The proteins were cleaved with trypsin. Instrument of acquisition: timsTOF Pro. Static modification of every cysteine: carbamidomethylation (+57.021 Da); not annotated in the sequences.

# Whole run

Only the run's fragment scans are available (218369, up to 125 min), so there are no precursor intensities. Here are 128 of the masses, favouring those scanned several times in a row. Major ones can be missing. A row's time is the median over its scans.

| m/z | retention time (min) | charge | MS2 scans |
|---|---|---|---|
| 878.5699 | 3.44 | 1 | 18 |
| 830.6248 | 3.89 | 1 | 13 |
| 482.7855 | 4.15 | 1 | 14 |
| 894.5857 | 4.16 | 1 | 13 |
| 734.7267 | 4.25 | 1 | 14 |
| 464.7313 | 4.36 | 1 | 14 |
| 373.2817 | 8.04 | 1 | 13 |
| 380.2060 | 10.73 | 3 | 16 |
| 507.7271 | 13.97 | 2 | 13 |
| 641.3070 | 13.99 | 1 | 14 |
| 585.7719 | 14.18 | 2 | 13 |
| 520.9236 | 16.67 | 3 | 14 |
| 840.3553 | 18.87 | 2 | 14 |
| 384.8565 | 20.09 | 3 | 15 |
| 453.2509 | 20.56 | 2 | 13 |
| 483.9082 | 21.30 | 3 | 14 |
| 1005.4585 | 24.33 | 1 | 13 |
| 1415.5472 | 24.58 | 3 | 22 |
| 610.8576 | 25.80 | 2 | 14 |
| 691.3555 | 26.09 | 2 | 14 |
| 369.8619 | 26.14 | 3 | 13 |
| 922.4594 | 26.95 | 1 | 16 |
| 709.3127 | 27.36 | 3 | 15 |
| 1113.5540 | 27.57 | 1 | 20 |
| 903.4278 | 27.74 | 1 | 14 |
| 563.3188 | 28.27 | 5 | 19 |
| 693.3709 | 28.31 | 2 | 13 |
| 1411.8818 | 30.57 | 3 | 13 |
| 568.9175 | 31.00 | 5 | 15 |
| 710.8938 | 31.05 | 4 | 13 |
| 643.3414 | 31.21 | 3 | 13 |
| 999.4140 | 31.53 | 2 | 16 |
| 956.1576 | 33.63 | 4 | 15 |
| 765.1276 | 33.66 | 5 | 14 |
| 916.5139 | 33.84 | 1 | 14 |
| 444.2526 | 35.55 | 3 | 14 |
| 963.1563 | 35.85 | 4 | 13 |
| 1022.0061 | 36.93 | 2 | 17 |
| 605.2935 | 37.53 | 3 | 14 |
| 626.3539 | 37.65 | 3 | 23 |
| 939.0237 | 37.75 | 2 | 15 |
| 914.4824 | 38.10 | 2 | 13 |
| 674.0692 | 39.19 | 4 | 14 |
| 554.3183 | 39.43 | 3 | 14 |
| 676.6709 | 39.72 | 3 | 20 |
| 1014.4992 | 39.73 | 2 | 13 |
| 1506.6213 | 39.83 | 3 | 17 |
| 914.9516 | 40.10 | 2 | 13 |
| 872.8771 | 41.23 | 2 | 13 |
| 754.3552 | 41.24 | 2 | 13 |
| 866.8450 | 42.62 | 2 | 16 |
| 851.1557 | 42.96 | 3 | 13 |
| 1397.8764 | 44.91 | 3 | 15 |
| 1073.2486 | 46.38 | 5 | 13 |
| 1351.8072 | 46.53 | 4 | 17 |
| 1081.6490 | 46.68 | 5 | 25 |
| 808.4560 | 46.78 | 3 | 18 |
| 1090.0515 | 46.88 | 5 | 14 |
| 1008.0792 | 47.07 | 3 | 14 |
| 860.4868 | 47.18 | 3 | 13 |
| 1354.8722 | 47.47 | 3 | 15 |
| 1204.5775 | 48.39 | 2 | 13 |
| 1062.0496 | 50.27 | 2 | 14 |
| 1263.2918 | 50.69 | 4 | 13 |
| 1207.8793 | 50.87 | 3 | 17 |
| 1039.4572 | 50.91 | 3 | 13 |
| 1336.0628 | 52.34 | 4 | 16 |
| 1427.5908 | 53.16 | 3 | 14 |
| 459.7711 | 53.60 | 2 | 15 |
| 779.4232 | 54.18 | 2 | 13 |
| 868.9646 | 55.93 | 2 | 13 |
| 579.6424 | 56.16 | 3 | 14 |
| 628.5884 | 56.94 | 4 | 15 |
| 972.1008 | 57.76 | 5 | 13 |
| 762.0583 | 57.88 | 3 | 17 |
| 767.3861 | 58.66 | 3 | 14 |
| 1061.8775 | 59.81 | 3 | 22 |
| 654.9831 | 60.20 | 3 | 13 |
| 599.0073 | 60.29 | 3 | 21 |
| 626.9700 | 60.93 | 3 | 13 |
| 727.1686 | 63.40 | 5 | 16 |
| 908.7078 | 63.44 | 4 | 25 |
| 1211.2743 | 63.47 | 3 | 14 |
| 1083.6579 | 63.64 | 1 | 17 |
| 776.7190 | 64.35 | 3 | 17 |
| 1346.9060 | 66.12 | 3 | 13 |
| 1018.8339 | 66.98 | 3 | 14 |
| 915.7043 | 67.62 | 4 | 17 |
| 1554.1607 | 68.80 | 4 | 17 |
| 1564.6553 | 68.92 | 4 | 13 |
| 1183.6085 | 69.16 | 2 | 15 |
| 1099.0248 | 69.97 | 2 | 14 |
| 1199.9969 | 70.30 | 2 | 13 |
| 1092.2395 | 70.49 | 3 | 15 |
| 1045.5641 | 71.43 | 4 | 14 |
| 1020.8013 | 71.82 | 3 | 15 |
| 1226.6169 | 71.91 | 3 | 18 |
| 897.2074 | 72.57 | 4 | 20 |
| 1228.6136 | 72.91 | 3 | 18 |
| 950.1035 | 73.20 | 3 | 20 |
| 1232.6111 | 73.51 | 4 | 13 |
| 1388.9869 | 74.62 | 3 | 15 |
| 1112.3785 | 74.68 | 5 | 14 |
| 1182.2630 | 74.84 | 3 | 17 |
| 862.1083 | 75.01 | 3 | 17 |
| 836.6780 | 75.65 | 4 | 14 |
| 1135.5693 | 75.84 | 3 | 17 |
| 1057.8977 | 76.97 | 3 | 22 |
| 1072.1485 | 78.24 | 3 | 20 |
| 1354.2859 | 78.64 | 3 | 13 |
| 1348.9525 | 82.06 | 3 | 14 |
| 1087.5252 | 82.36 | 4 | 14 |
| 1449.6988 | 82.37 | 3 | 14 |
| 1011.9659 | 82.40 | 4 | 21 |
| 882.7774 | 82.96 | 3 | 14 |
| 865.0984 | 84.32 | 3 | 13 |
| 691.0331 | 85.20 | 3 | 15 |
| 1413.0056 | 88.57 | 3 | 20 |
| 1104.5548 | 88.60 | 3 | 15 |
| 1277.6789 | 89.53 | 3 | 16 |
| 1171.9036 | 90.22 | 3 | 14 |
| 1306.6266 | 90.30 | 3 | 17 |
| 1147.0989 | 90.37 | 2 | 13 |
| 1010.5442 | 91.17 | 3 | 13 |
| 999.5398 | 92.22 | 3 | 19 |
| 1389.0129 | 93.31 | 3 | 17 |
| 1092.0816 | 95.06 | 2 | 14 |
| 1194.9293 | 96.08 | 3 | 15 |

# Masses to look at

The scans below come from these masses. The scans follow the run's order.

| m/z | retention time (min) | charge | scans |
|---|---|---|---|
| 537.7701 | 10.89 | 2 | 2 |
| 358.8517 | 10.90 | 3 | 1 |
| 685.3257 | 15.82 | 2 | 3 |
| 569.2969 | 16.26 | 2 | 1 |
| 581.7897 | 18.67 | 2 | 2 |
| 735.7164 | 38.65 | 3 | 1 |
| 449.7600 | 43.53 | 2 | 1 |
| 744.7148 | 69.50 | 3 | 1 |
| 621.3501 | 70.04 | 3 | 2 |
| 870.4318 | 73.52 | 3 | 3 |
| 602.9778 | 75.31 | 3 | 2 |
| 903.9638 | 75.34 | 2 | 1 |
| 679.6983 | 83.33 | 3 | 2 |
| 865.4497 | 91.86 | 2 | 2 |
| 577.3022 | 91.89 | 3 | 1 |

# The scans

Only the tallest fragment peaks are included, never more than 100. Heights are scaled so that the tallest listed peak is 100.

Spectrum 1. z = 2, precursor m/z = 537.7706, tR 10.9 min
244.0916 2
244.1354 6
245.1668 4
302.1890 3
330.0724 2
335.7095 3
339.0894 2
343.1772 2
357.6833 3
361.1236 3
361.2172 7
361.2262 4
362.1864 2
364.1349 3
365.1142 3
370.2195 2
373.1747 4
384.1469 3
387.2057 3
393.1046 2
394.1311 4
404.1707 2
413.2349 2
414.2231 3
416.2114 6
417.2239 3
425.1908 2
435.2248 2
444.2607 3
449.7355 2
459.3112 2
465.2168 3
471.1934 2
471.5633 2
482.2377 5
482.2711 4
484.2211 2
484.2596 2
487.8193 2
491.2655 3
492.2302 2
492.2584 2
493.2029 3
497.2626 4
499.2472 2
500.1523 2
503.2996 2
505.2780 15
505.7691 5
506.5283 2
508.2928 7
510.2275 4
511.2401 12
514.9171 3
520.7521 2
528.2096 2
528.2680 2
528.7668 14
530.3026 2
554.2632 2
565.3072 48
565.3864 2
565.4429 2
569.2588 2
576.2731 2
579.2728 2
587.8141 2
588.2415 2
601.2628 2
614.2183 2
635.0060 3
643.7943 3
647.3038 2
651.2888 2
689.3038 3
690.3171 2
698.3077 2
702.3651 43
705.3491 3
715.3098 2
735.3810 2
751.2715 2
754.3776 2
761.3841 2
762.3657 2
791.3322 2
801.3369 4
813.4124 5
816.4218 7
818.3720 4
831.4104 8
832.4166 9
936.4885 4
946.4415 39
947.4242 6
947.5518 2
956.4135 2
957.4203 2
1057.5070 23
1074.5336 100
Peaks accounted for: {"361.2172": "y3 +VSR", "508.2928": "y4 +F", "565.3072": "y5 +G", "702.3651": "y6 +H", "831.4104": "y7 +E", "416.2114": "y7 2+", "946.4415": "y8 +D", "373.1747": "b3 +KDE", "510.2275": "b4 +H", "491.2655": "y4-NH3", "343.1772": "y6-NH3 2+", "813.4124": "y7-H2O", "465.2168": "y8-NH3 2+", "493.2029": "b4-NH3", "482.2377": "a4", "528.7668": "precursor-H2O 2+", "1074.5336": "precursor", "832.4166": "y7 13C"}
Interpretation: KDEHGFVSR, 0.99

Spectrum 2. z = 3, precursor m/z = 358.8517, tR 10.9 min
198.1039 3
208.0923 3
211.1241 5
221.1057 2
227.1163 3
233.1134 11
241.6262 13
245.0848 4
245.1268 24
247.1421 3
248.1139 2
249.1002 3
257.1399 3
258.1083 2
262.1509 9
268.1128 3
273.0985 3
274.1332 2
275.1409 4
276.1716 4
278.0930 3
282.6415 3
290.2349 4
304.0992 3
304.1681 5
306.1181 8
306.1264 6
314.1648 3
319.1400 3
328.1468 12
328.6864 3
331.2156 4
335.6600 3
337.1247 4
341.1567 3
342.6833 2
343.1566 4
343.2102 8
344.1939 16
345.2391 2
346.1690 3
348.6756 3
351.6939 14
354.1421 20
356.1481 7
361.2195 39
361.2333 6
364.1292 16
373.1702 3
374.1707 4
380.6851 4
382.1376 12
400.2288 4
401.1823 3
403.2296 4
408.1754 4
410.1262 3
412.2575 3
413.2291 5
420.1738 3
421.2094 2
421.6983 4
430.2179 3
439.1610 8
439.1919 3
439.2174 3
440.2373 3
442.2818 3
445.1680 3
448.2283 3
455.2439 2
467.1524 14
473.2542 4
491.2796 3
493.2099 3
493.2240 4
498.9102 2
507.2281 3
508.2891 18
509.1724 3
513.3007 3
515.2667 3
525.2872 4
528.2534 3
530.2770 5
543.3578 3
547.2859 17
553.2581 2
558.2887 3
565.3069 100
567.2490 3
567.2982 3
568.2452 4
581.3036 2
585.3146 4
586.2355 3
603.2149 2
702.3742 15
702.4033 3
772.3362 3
The same neutral mass as scan 1, in a different charge state and at about the same time. The peaks in common include that scan's b3, y3, y4, y5 and y6.
Peaks accounted for: {"262.1509": "y2 +SR", "361.2195": "y3 +V", "508.2891": "y4 +F", "565.3069": "y5 +G", "702.3742": "y6 +H", "351.6939": "y6 2+", "373.1702": "b3 +KDE", "567.2490": "b5 +HG", "245.1268": "y2-NH3", "343.2102": "y3-H2O", "344.1939": "y3-NH3", "342.6833": "y6-H2O 2+", "356.1481": "b3-NH3", "493.2099": "b4-NH3", "247.1421": "FV internal", "304.1681": "GFV internal", "382.1376": "DEH internal"}
Interpretation: KDEHGFVSR, 0.85

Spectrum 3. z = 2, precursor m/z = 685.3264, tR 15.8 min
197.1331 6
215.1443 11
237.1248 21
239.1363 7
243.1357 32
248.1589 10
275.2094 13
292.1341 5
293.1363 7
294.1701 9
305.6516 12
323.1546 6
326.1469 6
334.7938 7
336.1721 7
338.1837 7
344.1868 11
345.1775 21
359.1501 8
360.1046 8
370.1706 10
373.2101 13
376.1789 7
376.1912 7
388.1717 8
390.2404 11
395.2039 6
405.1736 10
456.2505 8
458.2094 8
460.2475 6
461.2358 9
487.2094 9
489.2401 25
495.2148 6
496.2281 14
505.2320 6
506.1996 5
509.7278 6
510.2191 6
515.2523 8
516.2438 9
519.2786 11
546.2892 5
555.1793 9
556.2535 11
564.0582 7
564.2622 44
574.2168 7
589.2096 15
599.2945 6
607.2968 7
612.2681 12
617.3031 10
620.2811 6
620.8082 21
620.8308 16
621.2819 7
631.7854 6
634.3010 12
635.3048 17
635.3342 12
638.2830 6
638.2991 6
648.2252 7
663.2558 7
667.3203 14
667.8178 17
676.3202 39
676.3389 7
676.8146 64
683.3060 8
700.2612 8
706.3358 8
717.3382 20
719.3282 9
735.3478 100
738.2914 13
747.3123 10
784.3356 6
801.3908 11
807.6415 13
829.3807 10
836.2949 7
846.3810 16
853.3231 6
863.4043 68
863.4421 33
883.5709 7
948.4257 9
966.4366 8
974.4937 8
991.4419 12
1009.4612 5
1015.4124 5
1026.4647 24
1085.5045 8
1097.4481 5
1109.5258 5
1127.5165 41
Peaks accounted for: {"275.2094": "y2 +KK", "390.2404": "y3 +D", "519.2786": "y4 +E", "634.3010": "y5 +D", "735.3478": "y6 +T", "863.4043": "y7 +Q", "1026.4647": "y8 +Y", "1127.5165": "y9 +T", "564.2622": "y9 2+", "620.8082": "y10 2+ +L", "243.1357": "b2 +EL", "344.1868": "b3 +T", "635.3048": "b5 +YQ", "612.2681": "b10 2+", "373.2101": "y3-NH3", "717.3382": "y6-H2O", "846.3810": "y7-NH3", "1009.4612": "y8-NH3", "505.2320": "y8-NH3 2+", "1109.5258": "y9-H2O", "489.2401": "b4-H2O", "617.3031": "b5-H2O", "719.3282": "b6-NH3", "676.3202": "precursor-H2O 2+", "676.8146": "precursor-NH3 2+", "360.1046": "DED internal"}
Interpretation: ELTYQTDEDKK, 0.99

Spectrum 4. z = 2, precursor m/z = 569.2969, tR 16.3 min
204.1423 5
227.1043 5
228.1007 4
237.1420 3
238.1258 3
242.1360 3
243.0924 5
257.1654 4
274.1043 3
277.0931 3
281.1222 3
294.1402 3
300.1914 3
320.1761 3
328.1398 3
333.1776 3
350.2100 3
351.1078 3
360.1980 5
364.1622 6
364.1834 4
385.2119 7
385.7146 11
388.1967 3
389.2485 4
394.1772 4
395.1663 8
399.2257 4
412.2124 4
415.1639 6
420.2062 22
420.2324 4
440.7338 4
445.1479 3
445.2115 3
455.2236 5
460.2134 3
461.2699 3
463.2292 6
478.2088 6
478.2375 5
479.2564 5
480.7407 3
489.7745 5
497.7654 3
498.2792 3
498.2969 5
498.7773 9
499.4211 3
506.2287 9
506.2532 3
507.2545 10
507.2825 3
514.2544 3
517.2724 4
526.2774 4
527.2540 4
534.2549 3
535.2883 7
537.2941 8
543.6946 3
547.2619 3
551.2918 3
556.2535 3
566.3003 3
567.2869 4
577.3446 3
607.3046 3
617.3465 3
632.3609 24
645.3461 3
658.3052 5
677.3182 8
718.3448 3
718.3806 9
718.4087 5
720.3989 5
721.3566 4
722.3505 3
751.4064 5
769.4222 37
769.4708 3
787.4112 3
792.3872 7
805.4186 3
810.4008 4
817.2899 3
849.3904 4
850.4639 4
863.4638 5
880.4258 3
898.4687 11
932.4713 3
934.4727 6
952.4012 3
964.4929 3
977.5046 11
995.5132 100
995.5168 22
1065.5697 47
Peaks accounted for: {"333.1776": "y3 +EGK", "420.2062": "y4 +S", "632.3609": "y6 +VI", "769.4222": "y7 +H", "385.2119": "y7 2+", "898.4687": "y8 +E", "995.5168": "y9 +P", "506.2287": "b5", "718.3806": "b7 +VI", "805.4186": "b8 +S", "934.4727": "b9 +E", "751.4064": "y7-H2O", "440.7338": "y8-H2O 2+", "977.5046": "y9-H2O", "787.4112": "b8-H2O", "478.2375": "a5", "274.1043": "SEG internal", "300.1914": "VIS internal", "364.1622": "PEH internal", "463.2292": "PEHV internal"}
Interpretation: AAPEHVISEGK, 0.99

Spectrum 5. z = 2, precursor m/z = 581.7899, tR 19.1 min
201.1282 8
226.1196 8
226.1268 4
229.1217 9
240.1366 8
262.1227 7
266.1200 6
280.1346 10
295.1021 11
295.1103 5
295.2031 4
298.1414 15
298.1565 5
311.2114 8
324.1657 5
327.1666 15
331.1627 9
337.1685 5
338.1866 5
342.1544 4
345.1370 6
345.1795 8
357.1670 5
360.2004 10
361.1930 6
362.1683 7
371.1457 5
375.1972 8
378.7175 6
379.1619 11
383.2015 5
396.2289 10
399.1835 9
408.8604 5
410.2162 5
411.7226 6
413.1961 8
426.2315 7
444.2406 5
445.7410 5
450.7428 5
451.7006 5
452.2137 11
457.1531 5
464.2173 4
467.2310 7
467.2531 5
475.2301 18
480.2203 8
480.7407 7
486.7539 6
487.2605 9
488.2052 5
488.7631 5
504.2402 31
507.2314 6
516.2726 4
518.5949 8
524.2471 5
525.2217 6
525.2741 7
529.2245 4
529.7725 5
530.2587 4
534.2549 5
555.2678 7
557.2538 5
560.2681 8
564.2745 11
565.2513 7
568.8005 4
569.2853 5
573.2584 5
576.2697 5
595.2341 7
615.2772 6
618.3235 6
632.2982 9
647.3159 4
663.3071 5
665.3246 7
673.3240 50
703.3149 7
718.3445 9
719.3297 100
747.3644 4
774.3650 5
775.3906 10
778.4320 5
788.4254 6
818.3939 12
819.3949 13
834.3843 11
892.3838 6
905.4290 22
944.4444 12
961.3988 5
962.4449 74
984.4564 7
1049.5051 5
Peaks accounted for: {"375.1972": "y3 +EAR", "504.2402": "y4 +E", "632.2982": "y5 +Q", "719.3297": "y6 +S", "818.3939": "y7 +V", "905.4290": "y8 +S", "962.4449": "y9 +G", "345.1795": "b4", "444.2406": "b5 +V", "615.2772": "y5-NH3", "944.4444": "y9-H2O", "240.1366": "b3-H2O", "327.1666": "b4-H2O", "426.2315": "b5-H2O", "331.1627": "GSVS internal", "345.1370": "SQE internal"}
Interpretation: SLGSVSQEEAR, 0.99

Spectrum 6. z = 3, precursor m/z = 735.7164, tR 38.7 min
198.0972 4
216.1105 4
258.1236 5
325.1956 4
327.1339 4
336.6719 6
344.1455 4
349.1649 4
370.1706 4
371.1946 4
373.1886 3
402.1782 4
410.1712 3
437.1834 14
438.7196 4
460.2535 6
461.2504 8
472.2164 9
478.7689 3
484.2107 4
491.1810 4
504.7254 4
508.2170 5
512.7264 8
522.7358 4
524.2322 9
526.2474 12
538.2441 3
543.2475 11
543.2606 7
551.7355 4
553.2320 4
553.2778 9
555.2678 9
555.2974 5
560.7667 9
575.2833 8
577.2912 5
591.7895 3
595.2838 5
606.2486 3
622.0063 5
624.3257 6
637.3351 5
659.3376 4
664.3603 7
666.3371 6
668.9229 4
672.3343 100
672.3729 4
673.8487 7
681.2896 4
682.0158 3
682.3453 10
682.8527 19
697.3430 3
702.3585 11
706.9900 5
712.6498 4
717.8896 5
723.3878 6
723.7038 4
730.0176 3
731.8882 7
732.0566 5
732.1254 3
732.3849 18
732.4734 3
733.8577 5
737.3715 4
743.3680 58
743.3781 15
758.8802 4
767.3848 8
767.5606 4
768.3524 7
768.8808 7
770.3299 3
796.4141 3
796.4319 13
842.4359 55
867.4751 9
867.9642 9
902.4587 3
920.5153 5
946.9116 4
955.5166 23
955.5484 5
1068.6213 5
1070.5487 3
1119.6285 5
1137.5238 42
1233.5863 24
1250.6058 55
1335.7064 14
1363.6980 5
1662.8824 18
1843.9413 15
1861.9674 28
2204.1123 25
Peaks accounted for: {"460.2535": "y4", "575.2833": "y5 +D", "672.3343": "y6 +P", "336.6719": "y6 2+", "743.3680": "y7 +A", "842.4359": "y8 +V", "955.5166": "y9 +I", "1068.6213": "y10 +I", "796.4319": "y15 2+", "1662.8824": "y16 +A", "867.4751": "y17 2+ +A", "1861.9674": "y18 +Q", "472.2164": "b5", "543.2475": "b6 +A", "484.2107": "b10 2+", "512.7264": "b11 2+ +G", "1137.5238": "b12 +I", "1250.6058": "b13 +I", "1363.6980": "b14 +I", "682.3453": "b14 2+", "731.8882": "b15 2+ +V", "1843.9413": "y18-H2O", "327.1339": "b4-NH3", "1233.5863": "b13-NH3", "673.8487": "b14-NH3 2+", "758.8802": "b16-NH3 2+", "1335.7064": "a14"}
Interpretation: AGSQQAASEHGIIIVAPDTSPR, 0.99

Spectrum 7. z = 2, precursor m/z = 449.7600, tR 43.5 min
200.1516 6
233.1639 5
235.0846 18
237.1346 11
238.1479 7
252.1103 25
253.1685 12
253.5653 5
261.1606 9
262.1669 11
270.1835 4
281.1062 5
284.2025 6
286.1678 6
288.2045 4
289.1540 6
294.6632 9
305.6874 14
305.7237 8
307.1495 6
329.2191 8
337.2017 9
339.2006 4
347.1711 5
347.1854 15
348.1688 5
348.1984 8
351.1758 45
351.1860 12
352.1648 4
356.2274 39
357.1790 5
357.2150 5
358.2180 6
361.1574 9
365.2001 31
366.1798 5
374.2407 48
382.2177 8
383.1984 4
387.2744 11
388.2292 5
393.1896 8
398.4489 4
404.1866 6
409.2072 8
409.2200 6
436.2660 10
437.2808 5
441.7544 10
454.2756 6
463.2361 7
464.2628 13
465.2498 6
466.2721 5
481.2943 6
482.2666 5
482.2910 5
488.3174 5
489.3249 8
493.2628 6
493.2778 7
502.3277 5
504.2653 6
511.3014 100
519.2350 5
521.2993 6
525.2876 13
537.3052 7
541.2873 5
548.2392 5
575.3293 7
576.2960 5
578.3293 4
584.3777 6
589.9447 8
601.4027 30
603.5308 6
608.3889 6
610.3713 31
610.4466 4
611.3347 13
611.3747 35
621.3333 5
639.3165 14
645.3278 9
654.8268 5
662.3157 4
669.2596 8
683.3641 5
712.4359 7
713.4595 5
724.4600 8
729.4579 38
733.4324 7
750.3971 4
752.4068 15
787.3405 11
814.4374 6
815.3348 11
Peaks accounted for: {"374.2407": "y3 +NIK", "511.3014": "y4 +H", "610.3713": "y5 +V", "305.6874": "y5 2+", "289.1540": "b2 +(+27.99)-FL", "388.2292": "b3 +V", "525.2876": "b4 +H", "639.3165": "b5 +N", "752.4068": "b6 +I", "356.2274": "y3-H2O", "357.2150": "y3-NH3", "261.1606": "a2", "611.3347": "a5", "351.1758": "VHN internal", "464.2628": "LVHN internal"}
Interpretation: (+27.99)-FLVHNIK, 0.55

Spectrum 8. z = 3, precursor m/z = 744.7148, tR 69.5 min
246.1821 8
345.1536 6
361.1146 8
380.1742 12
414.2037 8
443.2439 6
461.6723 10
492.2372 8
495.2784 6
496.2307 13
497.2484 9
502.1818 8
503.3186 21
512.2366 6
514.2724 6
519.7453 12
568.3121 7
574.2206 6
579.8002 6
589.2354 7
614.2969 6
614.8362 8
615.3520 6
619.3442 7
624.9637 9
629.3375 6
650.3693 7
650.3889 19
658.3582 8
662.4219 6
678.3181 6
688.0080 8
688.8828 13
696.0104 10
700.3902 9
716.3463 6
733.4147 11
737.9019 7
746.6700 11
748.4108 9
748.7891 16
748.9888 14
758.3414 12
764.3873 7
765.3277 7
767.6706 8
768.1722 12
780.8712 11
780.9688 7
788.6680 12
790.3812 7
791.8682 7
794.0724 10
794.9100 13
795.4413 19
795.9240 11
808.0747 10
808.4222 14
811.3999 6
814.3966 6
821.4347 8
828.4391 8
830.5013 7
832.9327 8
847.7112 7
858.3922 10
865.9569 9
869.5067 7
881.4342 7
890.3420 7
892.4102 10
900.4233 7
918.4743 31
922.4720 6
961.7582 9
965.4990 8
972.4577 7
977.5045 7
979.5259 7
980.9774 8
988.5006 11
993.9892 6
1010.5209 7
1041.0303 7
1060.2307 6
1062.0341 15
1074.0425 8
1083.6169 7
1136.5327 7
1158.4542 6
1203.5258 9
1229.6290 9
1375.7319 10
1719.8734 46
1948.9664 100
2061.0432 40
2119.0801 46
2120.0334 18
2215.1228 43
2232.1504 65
Peaks accounted for: {"246.1821": "y2 +VK", "614.8362": "y11 2+", "1375.7319": "y12 +F", "737.9019": "y13 2+ +V", "1719.8734": "y15 +MN", "1948.9664": "y17 +ND", "2119.0801": "y19 +GI", "758.3414": "b7", "993.9892": "b18 2+", "619.3442": "y6-NH3", "830.5013": "y8-H2O", "496.2307": "b5-NH3", "790.3812": "b14-NH3 2+", "892.4102": "b16-NH3 2+", "2232.1504": "precursor", "361.1146": "NDM internal"}
Interpretation: LGINDMNVFNHELVFGVSVK, 0.90

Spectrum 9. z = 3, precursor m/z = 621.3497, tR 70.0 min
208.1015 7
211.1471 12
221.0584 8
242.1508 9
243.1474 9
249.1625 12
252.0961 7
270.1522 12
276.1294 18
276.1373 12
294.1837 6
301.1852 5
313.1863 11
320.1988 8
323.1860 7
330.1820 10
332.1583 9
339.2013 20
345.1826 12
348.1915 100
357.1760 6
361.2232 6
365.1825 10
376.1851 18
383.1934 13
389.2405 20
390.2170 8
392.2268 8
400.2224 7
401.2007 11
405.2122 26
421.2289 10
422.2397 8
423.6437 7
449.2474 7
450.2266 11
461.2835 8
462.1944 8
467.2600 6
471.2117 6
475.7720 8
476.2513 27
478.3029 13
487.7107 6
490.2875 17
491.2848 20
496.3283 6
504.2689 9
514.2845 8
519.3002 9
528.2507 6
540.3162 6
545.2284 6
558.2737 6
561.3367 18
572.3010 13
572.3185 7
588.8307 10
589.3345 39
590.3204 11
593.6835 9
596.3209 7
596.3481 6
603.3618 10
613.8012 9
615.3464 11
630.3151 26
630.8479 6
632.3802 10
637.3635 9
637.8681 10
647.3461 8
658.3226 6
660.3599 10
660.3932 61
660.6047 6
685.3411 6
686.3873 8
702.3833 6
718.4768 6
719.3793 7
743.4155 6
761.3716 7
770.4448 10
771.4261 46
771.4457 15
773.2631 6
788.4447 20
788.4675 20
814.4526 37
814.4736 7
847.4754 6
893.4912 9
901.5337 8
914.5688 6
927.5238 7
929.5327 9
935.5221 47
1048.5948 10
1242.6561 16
Peaks accounted for: {"389.2405": "y3 +ELK", "490.2875": "y4 +T", "603.3618": "y5 +L", "660.3932": "y6 +G", "788.4447": "y7 +Q", "935.5221": "y8 +F", "1048.5948": "y9 +L", "588.8307": "y10 2+ +Q", "637.3635": "y11 2+ +P", "348.1915": "b3 +LAY", "461.2835": "b4 +L", "589.3345": "b5 +Q", "686.3873": "b6 +P", "814.4526": "b7 +Q", "927.5238": "b8 +L", "770.4448": "y7-H2O", "771.4261": "y7-NH3", "330.1820": "b3-H2O", "572.3010": "b5-NH3", "1242.6561": "b11-NH3", "320.1988": "a3", "561.3367": "a5", "615.3464": "precursor-H2O 3+", "242.1508": "LQ internal", "339.2013": "LQP internal", "400.2224": "QGLT internal", "401.2007": "GLTE internal", "405.2122": "YLQ internal", "467.2600": "LQPQ internal", "476.2513": "AYLQ internal", "637.8681": "y11 2+ 13C"}
Interpretation: LAYLQPQLFQGLTELK, 0.99

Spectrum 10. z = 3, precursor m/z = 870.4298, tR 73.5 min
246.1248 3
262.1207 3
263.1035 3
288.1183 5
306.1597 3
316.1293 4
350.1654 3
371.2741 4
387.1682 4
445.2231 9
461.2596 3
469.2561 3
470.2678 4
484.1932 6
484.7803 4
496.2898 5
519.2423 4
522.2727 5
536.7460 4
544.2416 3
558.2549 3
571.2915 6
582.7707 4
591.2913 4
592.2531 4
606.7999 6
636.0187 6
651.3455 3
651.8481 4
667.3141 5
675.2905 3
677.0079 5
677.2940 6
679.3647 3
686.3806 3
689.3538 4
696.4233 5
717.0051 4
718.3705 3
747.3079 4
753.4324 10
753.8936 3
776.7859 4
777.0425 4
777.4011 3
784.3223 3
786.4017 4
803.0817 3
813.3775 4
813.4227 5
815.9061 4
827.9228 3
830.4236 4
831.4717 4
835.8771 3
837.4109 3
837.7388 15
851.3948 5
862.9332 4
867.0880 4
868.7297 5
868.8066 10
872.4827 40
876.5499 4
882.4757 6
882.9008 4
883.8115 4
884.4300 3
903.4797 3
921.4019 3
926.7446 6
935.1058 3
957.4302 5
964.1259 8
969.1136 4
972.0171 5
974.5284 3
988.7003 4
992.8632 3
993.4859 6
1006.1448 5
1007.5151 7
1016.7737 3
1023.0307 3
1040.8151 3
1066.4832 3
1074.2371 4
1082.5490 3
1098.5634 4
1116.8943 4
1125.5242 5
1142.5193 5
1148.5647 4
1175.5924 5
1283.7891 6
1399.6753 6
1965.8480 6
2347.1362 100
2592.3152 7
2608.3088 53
Peaks accounted for: {"496.2898": "y4", "696.4233": "y6 +VT", "753.4324": "y7 +G", "882.4757": "y8 +E", "993.4859": "y18 2+", "1125.5242": "y20 2+ +TY", "2347.1362": "y21 +P", "957.4302": "b8"}
Interpretation: VYPTYDFACPIVDSVEGVTHALR, 0.90

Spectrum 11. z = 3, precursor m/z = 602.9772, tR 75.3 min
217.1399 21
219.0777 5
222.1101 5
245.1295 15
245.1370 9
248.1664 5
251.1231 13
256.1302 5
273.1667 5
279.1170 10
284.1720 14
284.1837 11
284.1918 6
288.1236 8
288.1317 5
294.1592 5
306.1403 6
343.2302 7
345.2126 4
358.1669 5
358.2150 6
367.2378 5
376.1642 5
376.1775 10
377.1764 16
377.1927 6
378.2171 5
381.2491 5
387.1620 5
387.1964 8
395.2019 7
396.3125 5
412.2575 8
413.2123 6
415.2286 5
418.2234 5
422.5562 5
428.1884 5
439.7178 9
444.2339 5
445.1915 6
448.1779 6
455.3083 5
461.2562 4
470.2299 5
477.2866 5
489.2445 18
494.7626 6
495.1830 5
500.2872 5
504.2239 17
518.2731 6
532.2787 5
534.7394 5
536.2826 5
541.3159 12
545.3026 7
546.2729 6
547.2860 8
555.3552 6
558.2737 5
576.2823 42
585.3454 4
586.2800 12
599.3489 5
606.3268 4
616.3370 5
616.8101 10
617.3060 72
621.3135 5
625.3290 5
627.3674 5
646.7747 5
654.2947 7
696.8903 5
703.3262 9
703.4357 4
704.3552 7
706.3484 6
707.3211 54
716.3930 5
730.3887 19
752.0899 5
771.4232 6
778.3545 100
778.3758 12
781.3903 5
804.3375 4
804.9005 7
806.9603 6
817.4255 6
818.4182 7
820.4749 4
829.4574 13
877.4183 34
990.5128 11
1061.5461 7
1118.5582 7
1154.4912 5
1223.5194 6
Peaks accounted for: {"284.1720": "y2 +HK", "413.2123": "y3 +E", "707.3211": "y5 +MY", "778.3545": "y6 +A", "877.4183": "y7 +V", "990.5128": "y8 +L", "1061.5461": "y9 +A", "1118.5582": "y10 +G", "616.3370": "y11 2+ +L", "576.2823": "b5", "817.4255": "b8 +LGA", "395.2019": "y3-H2O", "558.2737": "b5-H2O", "546.2729": "PFMLG internal"}
Interpretation: LSPFMLGALVAMYEHK, 0.99

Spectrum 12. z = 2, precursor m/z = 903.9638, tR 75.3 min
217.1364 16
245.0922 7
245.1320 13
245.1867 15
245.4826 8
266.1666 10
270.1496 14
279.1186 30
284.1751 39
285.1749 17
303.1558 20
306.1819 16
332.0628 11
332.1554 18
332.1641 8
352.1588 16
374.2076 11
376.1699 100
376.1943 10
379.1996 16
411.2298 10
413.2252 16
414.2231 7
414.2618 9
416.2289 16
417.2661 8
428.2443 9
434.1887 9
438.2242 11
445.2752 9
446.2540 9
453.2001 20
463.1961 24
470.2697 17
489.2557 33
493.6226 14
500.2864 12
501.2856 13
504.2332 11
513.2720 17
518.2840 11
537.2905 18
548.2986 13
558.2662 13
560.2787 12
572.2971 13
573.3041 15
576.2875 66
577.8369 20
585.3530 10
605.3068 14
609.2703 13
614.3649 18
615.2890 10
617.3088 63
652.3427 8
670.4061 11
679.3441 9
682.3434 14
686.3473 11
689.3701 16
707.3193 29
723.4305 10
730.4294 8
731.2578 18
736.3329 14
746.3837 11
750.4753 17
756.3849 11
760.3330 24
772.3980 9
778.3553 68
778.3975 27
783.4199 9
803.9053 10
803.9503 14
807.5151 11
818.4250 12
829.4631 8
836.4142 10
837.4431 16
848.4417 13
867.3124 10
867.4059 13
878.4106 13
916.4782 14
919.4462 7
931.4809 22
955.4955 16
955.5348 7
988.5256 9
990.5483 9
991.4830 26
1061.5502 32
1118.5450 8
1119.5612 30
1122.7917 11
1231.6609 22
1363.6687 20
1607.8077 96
Same neutral mass as scan 11, at another charge and at about the same time. The peaks in common include scan 11's b5, y2, y5, y6 and y9.
Peaks accounted for: {"284.1751": "y2 +HK", "707.3193": "y5 +MYE", "778.3553": "y6 +A", "1061.5502": "y9 +ALV", "803.9053": "y14 2+", "576.2875": "b5", "689.3701": "b6 +L", "746.3837": "b7 +G", "1231.6609": "b12", "760.3330": "y6-H2O", "558.2662": "b5-H2O"}
Interpretation: LSPFMLGALVAMYEHK, 0.99

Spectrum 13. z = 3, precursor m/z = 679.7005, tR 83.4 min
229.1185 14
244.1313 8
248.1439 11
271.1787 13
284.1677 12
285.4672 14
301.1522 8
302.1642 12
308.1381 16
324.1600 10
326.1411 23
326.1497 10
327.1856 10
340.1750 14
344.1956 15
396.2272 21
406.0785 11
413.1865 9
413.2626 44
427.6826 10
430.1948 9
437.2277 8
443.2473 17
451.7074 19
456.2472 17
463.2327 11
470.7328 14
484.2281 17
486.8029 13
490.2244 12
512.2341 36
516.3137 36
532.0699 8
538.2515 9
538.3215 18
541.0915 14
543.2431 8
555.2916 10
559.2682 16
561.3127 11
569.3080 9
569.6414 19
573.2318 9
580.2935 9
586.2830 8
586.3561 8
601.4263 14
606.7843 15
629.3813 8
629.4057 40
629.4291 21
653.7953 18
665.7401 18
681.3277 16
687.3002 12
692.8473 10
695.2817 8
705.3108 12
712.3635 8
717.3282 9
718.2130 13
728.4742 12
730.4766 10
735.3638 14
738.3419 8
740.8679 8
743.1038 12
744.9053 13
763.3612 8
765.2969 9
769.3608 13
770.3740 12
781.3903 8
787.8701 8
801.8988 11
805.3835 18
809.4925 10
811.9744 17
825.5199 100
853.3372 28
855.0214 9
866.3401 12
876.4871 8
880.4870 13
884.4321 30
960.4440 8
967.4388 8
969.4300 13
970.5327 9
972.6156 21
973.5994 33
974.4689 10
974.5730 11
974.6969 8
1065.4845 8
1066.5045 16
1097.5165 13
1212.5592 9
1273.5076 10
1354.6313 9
Peaks accounted for: {"516.3137": "y4", "629.4057": "y5 +L", "728.4742": "y6 +V", "825.5199": "y7 +P", "413.2626": "y7 2+", "486.8029": "y8 2+ +F", "326.1497": "b3 +TSH", "512.2341": "b4 +W", "853.3372": "b7 +PED", "1065.4845": "b9 +IV", "1212.5592": "b10 +F", "606.7843": "b10 2+", "271.1787": "y2-NH3", "308.1381": "b3-H2O", "484.2281": "a4", "344.1956": "VFP internal", "538.3215": "PVLDI internal"}
Interpretation: TSHWPEDIVFPVLDILR, 0.99

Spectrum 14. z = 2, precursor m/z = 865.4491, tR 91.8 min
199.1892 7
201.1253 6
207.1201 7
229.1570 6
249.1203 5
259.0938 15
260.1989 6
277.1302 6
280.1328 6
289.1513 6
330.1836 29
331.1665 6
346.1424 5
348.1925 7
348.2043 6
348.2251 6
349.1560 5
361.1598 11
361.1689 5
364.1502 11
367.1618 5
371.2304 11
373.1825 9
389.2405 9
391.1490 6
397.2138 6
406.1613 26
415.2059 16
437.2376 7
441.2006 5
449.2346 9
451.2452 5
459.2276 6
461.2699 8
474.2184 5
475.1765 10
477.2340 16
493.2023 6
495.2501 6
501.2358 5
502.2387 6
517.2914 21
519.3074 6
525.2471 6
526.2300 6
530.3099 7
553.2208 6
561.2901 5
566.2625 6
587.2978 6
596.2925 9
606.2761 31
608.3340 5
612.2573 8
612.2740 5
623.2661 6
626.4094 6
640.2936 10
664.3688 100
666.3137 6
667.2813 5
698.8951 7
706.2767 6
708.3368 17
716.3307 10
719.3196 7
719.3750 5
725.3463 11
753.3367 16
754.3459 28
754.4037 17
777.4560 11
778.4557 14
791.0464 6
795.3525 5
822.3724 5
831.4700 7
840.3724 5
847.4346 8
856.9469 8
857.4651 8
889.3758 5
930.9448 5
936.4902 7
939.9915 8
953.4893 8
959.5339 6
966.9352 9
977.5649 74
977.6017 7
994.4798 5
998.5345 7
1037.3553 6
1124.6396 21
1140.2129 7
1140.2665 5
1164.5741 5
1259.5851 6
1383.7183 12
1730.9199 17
Peaks accounted for: nothing assigned
Interpretation: no reliable match

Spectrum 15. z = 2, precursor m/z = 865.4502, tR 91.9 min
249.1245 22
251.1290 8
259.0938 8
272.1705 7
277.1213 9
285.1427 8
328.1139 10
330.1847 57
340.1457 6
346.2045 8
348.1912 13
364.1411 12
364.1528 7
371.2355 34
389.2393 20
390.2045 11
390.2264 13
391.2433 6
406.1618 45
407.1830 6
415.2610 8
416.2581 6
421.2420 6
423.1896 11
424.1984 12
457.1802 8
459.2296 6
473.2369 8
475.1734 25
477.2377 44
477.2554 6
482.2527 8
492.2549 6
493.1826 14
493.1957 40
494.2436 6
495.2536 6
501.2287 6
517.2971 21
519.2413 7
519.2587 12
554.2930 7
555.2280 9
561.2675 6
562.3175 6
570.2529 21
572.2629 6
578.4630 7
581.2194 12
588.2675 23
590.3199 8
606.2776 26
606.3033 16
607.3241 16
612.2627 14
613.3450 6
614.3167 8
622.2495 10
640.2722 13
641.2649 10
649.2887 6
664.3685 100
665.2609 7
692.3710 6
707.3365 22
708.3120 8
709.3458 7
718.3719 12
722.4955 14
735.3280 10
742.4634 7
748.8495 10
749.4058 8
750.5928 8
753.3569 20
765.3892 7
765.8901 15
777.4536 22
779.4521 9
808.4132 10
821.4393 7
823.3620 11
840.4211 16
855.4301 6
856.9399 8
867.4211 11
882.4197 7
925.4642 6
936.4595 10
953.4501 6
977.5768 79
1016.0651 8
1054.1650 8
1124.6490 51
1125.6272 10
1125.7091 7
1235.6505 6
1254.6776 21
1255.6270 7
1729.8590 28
Peaks accounted for: nothing assigned
Interpretation: no peptide assigned

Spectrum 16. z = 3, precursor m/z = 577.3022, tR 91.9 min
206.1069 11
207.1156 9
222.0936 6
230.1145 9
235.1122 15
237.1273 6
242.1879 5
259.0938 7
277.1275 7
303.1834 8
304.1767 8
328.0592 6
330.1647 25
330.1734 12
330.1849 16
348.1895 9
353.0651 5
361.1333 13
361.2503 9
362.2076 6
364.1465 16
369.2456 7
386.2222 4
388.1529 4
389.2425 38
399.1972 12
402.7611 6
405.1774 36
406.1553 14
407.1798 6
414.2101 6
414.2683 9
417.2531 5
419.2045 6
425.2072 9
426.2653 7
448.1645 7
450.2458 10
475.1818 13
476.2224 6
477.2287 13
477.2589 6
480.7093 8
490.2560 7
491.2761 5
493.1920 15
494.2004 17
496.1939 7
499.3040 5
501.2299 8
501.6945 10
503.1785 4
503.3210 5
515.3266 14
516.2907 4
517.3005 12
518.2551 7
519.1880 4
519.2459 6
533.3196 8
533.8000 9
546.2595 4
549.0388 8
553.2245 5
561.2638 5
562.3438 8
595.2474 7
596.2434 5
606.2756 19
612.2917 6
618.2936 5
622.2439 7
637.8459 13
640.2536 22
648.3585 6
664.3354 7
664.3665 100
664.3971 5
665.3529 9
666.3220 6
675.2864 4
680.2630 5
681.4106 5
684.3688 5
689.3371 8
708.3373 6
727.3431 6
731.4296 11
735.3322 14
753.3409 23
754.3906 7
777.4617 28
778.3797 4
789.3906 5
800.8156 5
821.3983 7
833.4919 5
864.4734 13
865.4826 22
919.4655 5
Peaks accounted for: nothing assigned
Interpretation: not identified

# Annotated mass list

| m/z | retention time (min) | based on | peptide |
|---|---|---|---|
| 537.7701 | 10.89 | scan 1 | KDEHGFVSR |
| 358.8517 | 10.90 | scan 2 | KDEHGFVSR |
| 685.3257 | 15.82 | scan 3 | ELTYQTDEDKK |
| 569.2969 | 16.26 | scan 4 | AAPEHVISEGK |
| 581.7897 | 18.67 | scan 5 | SLGSVSQEEAR |
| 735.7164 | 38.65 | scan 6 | AGSQQAASEHGIIIVAPDTSPR |
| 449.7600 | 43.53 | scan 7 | (+27.99)-FLVHNIK (uncertain) |
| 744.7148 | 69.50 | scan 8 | LGINDMNVFNHELVFGVSVK |
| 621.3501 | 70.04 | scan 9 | LAYLQPQLFQGLTELK |
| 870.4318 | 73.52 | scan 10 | VYPTYDFACPIVDSVEGVTHALR |
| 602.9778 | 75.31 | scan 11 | LSPFMLGALVAMYEHK |
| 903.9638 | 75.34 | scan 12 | LSPFMLGALVAMYEHK |
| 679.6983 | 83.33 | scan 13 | TSHWPEDIVFPVLDILR |
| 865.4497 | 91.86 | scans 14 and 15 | unknown |
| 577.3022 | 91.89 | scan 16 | unknown |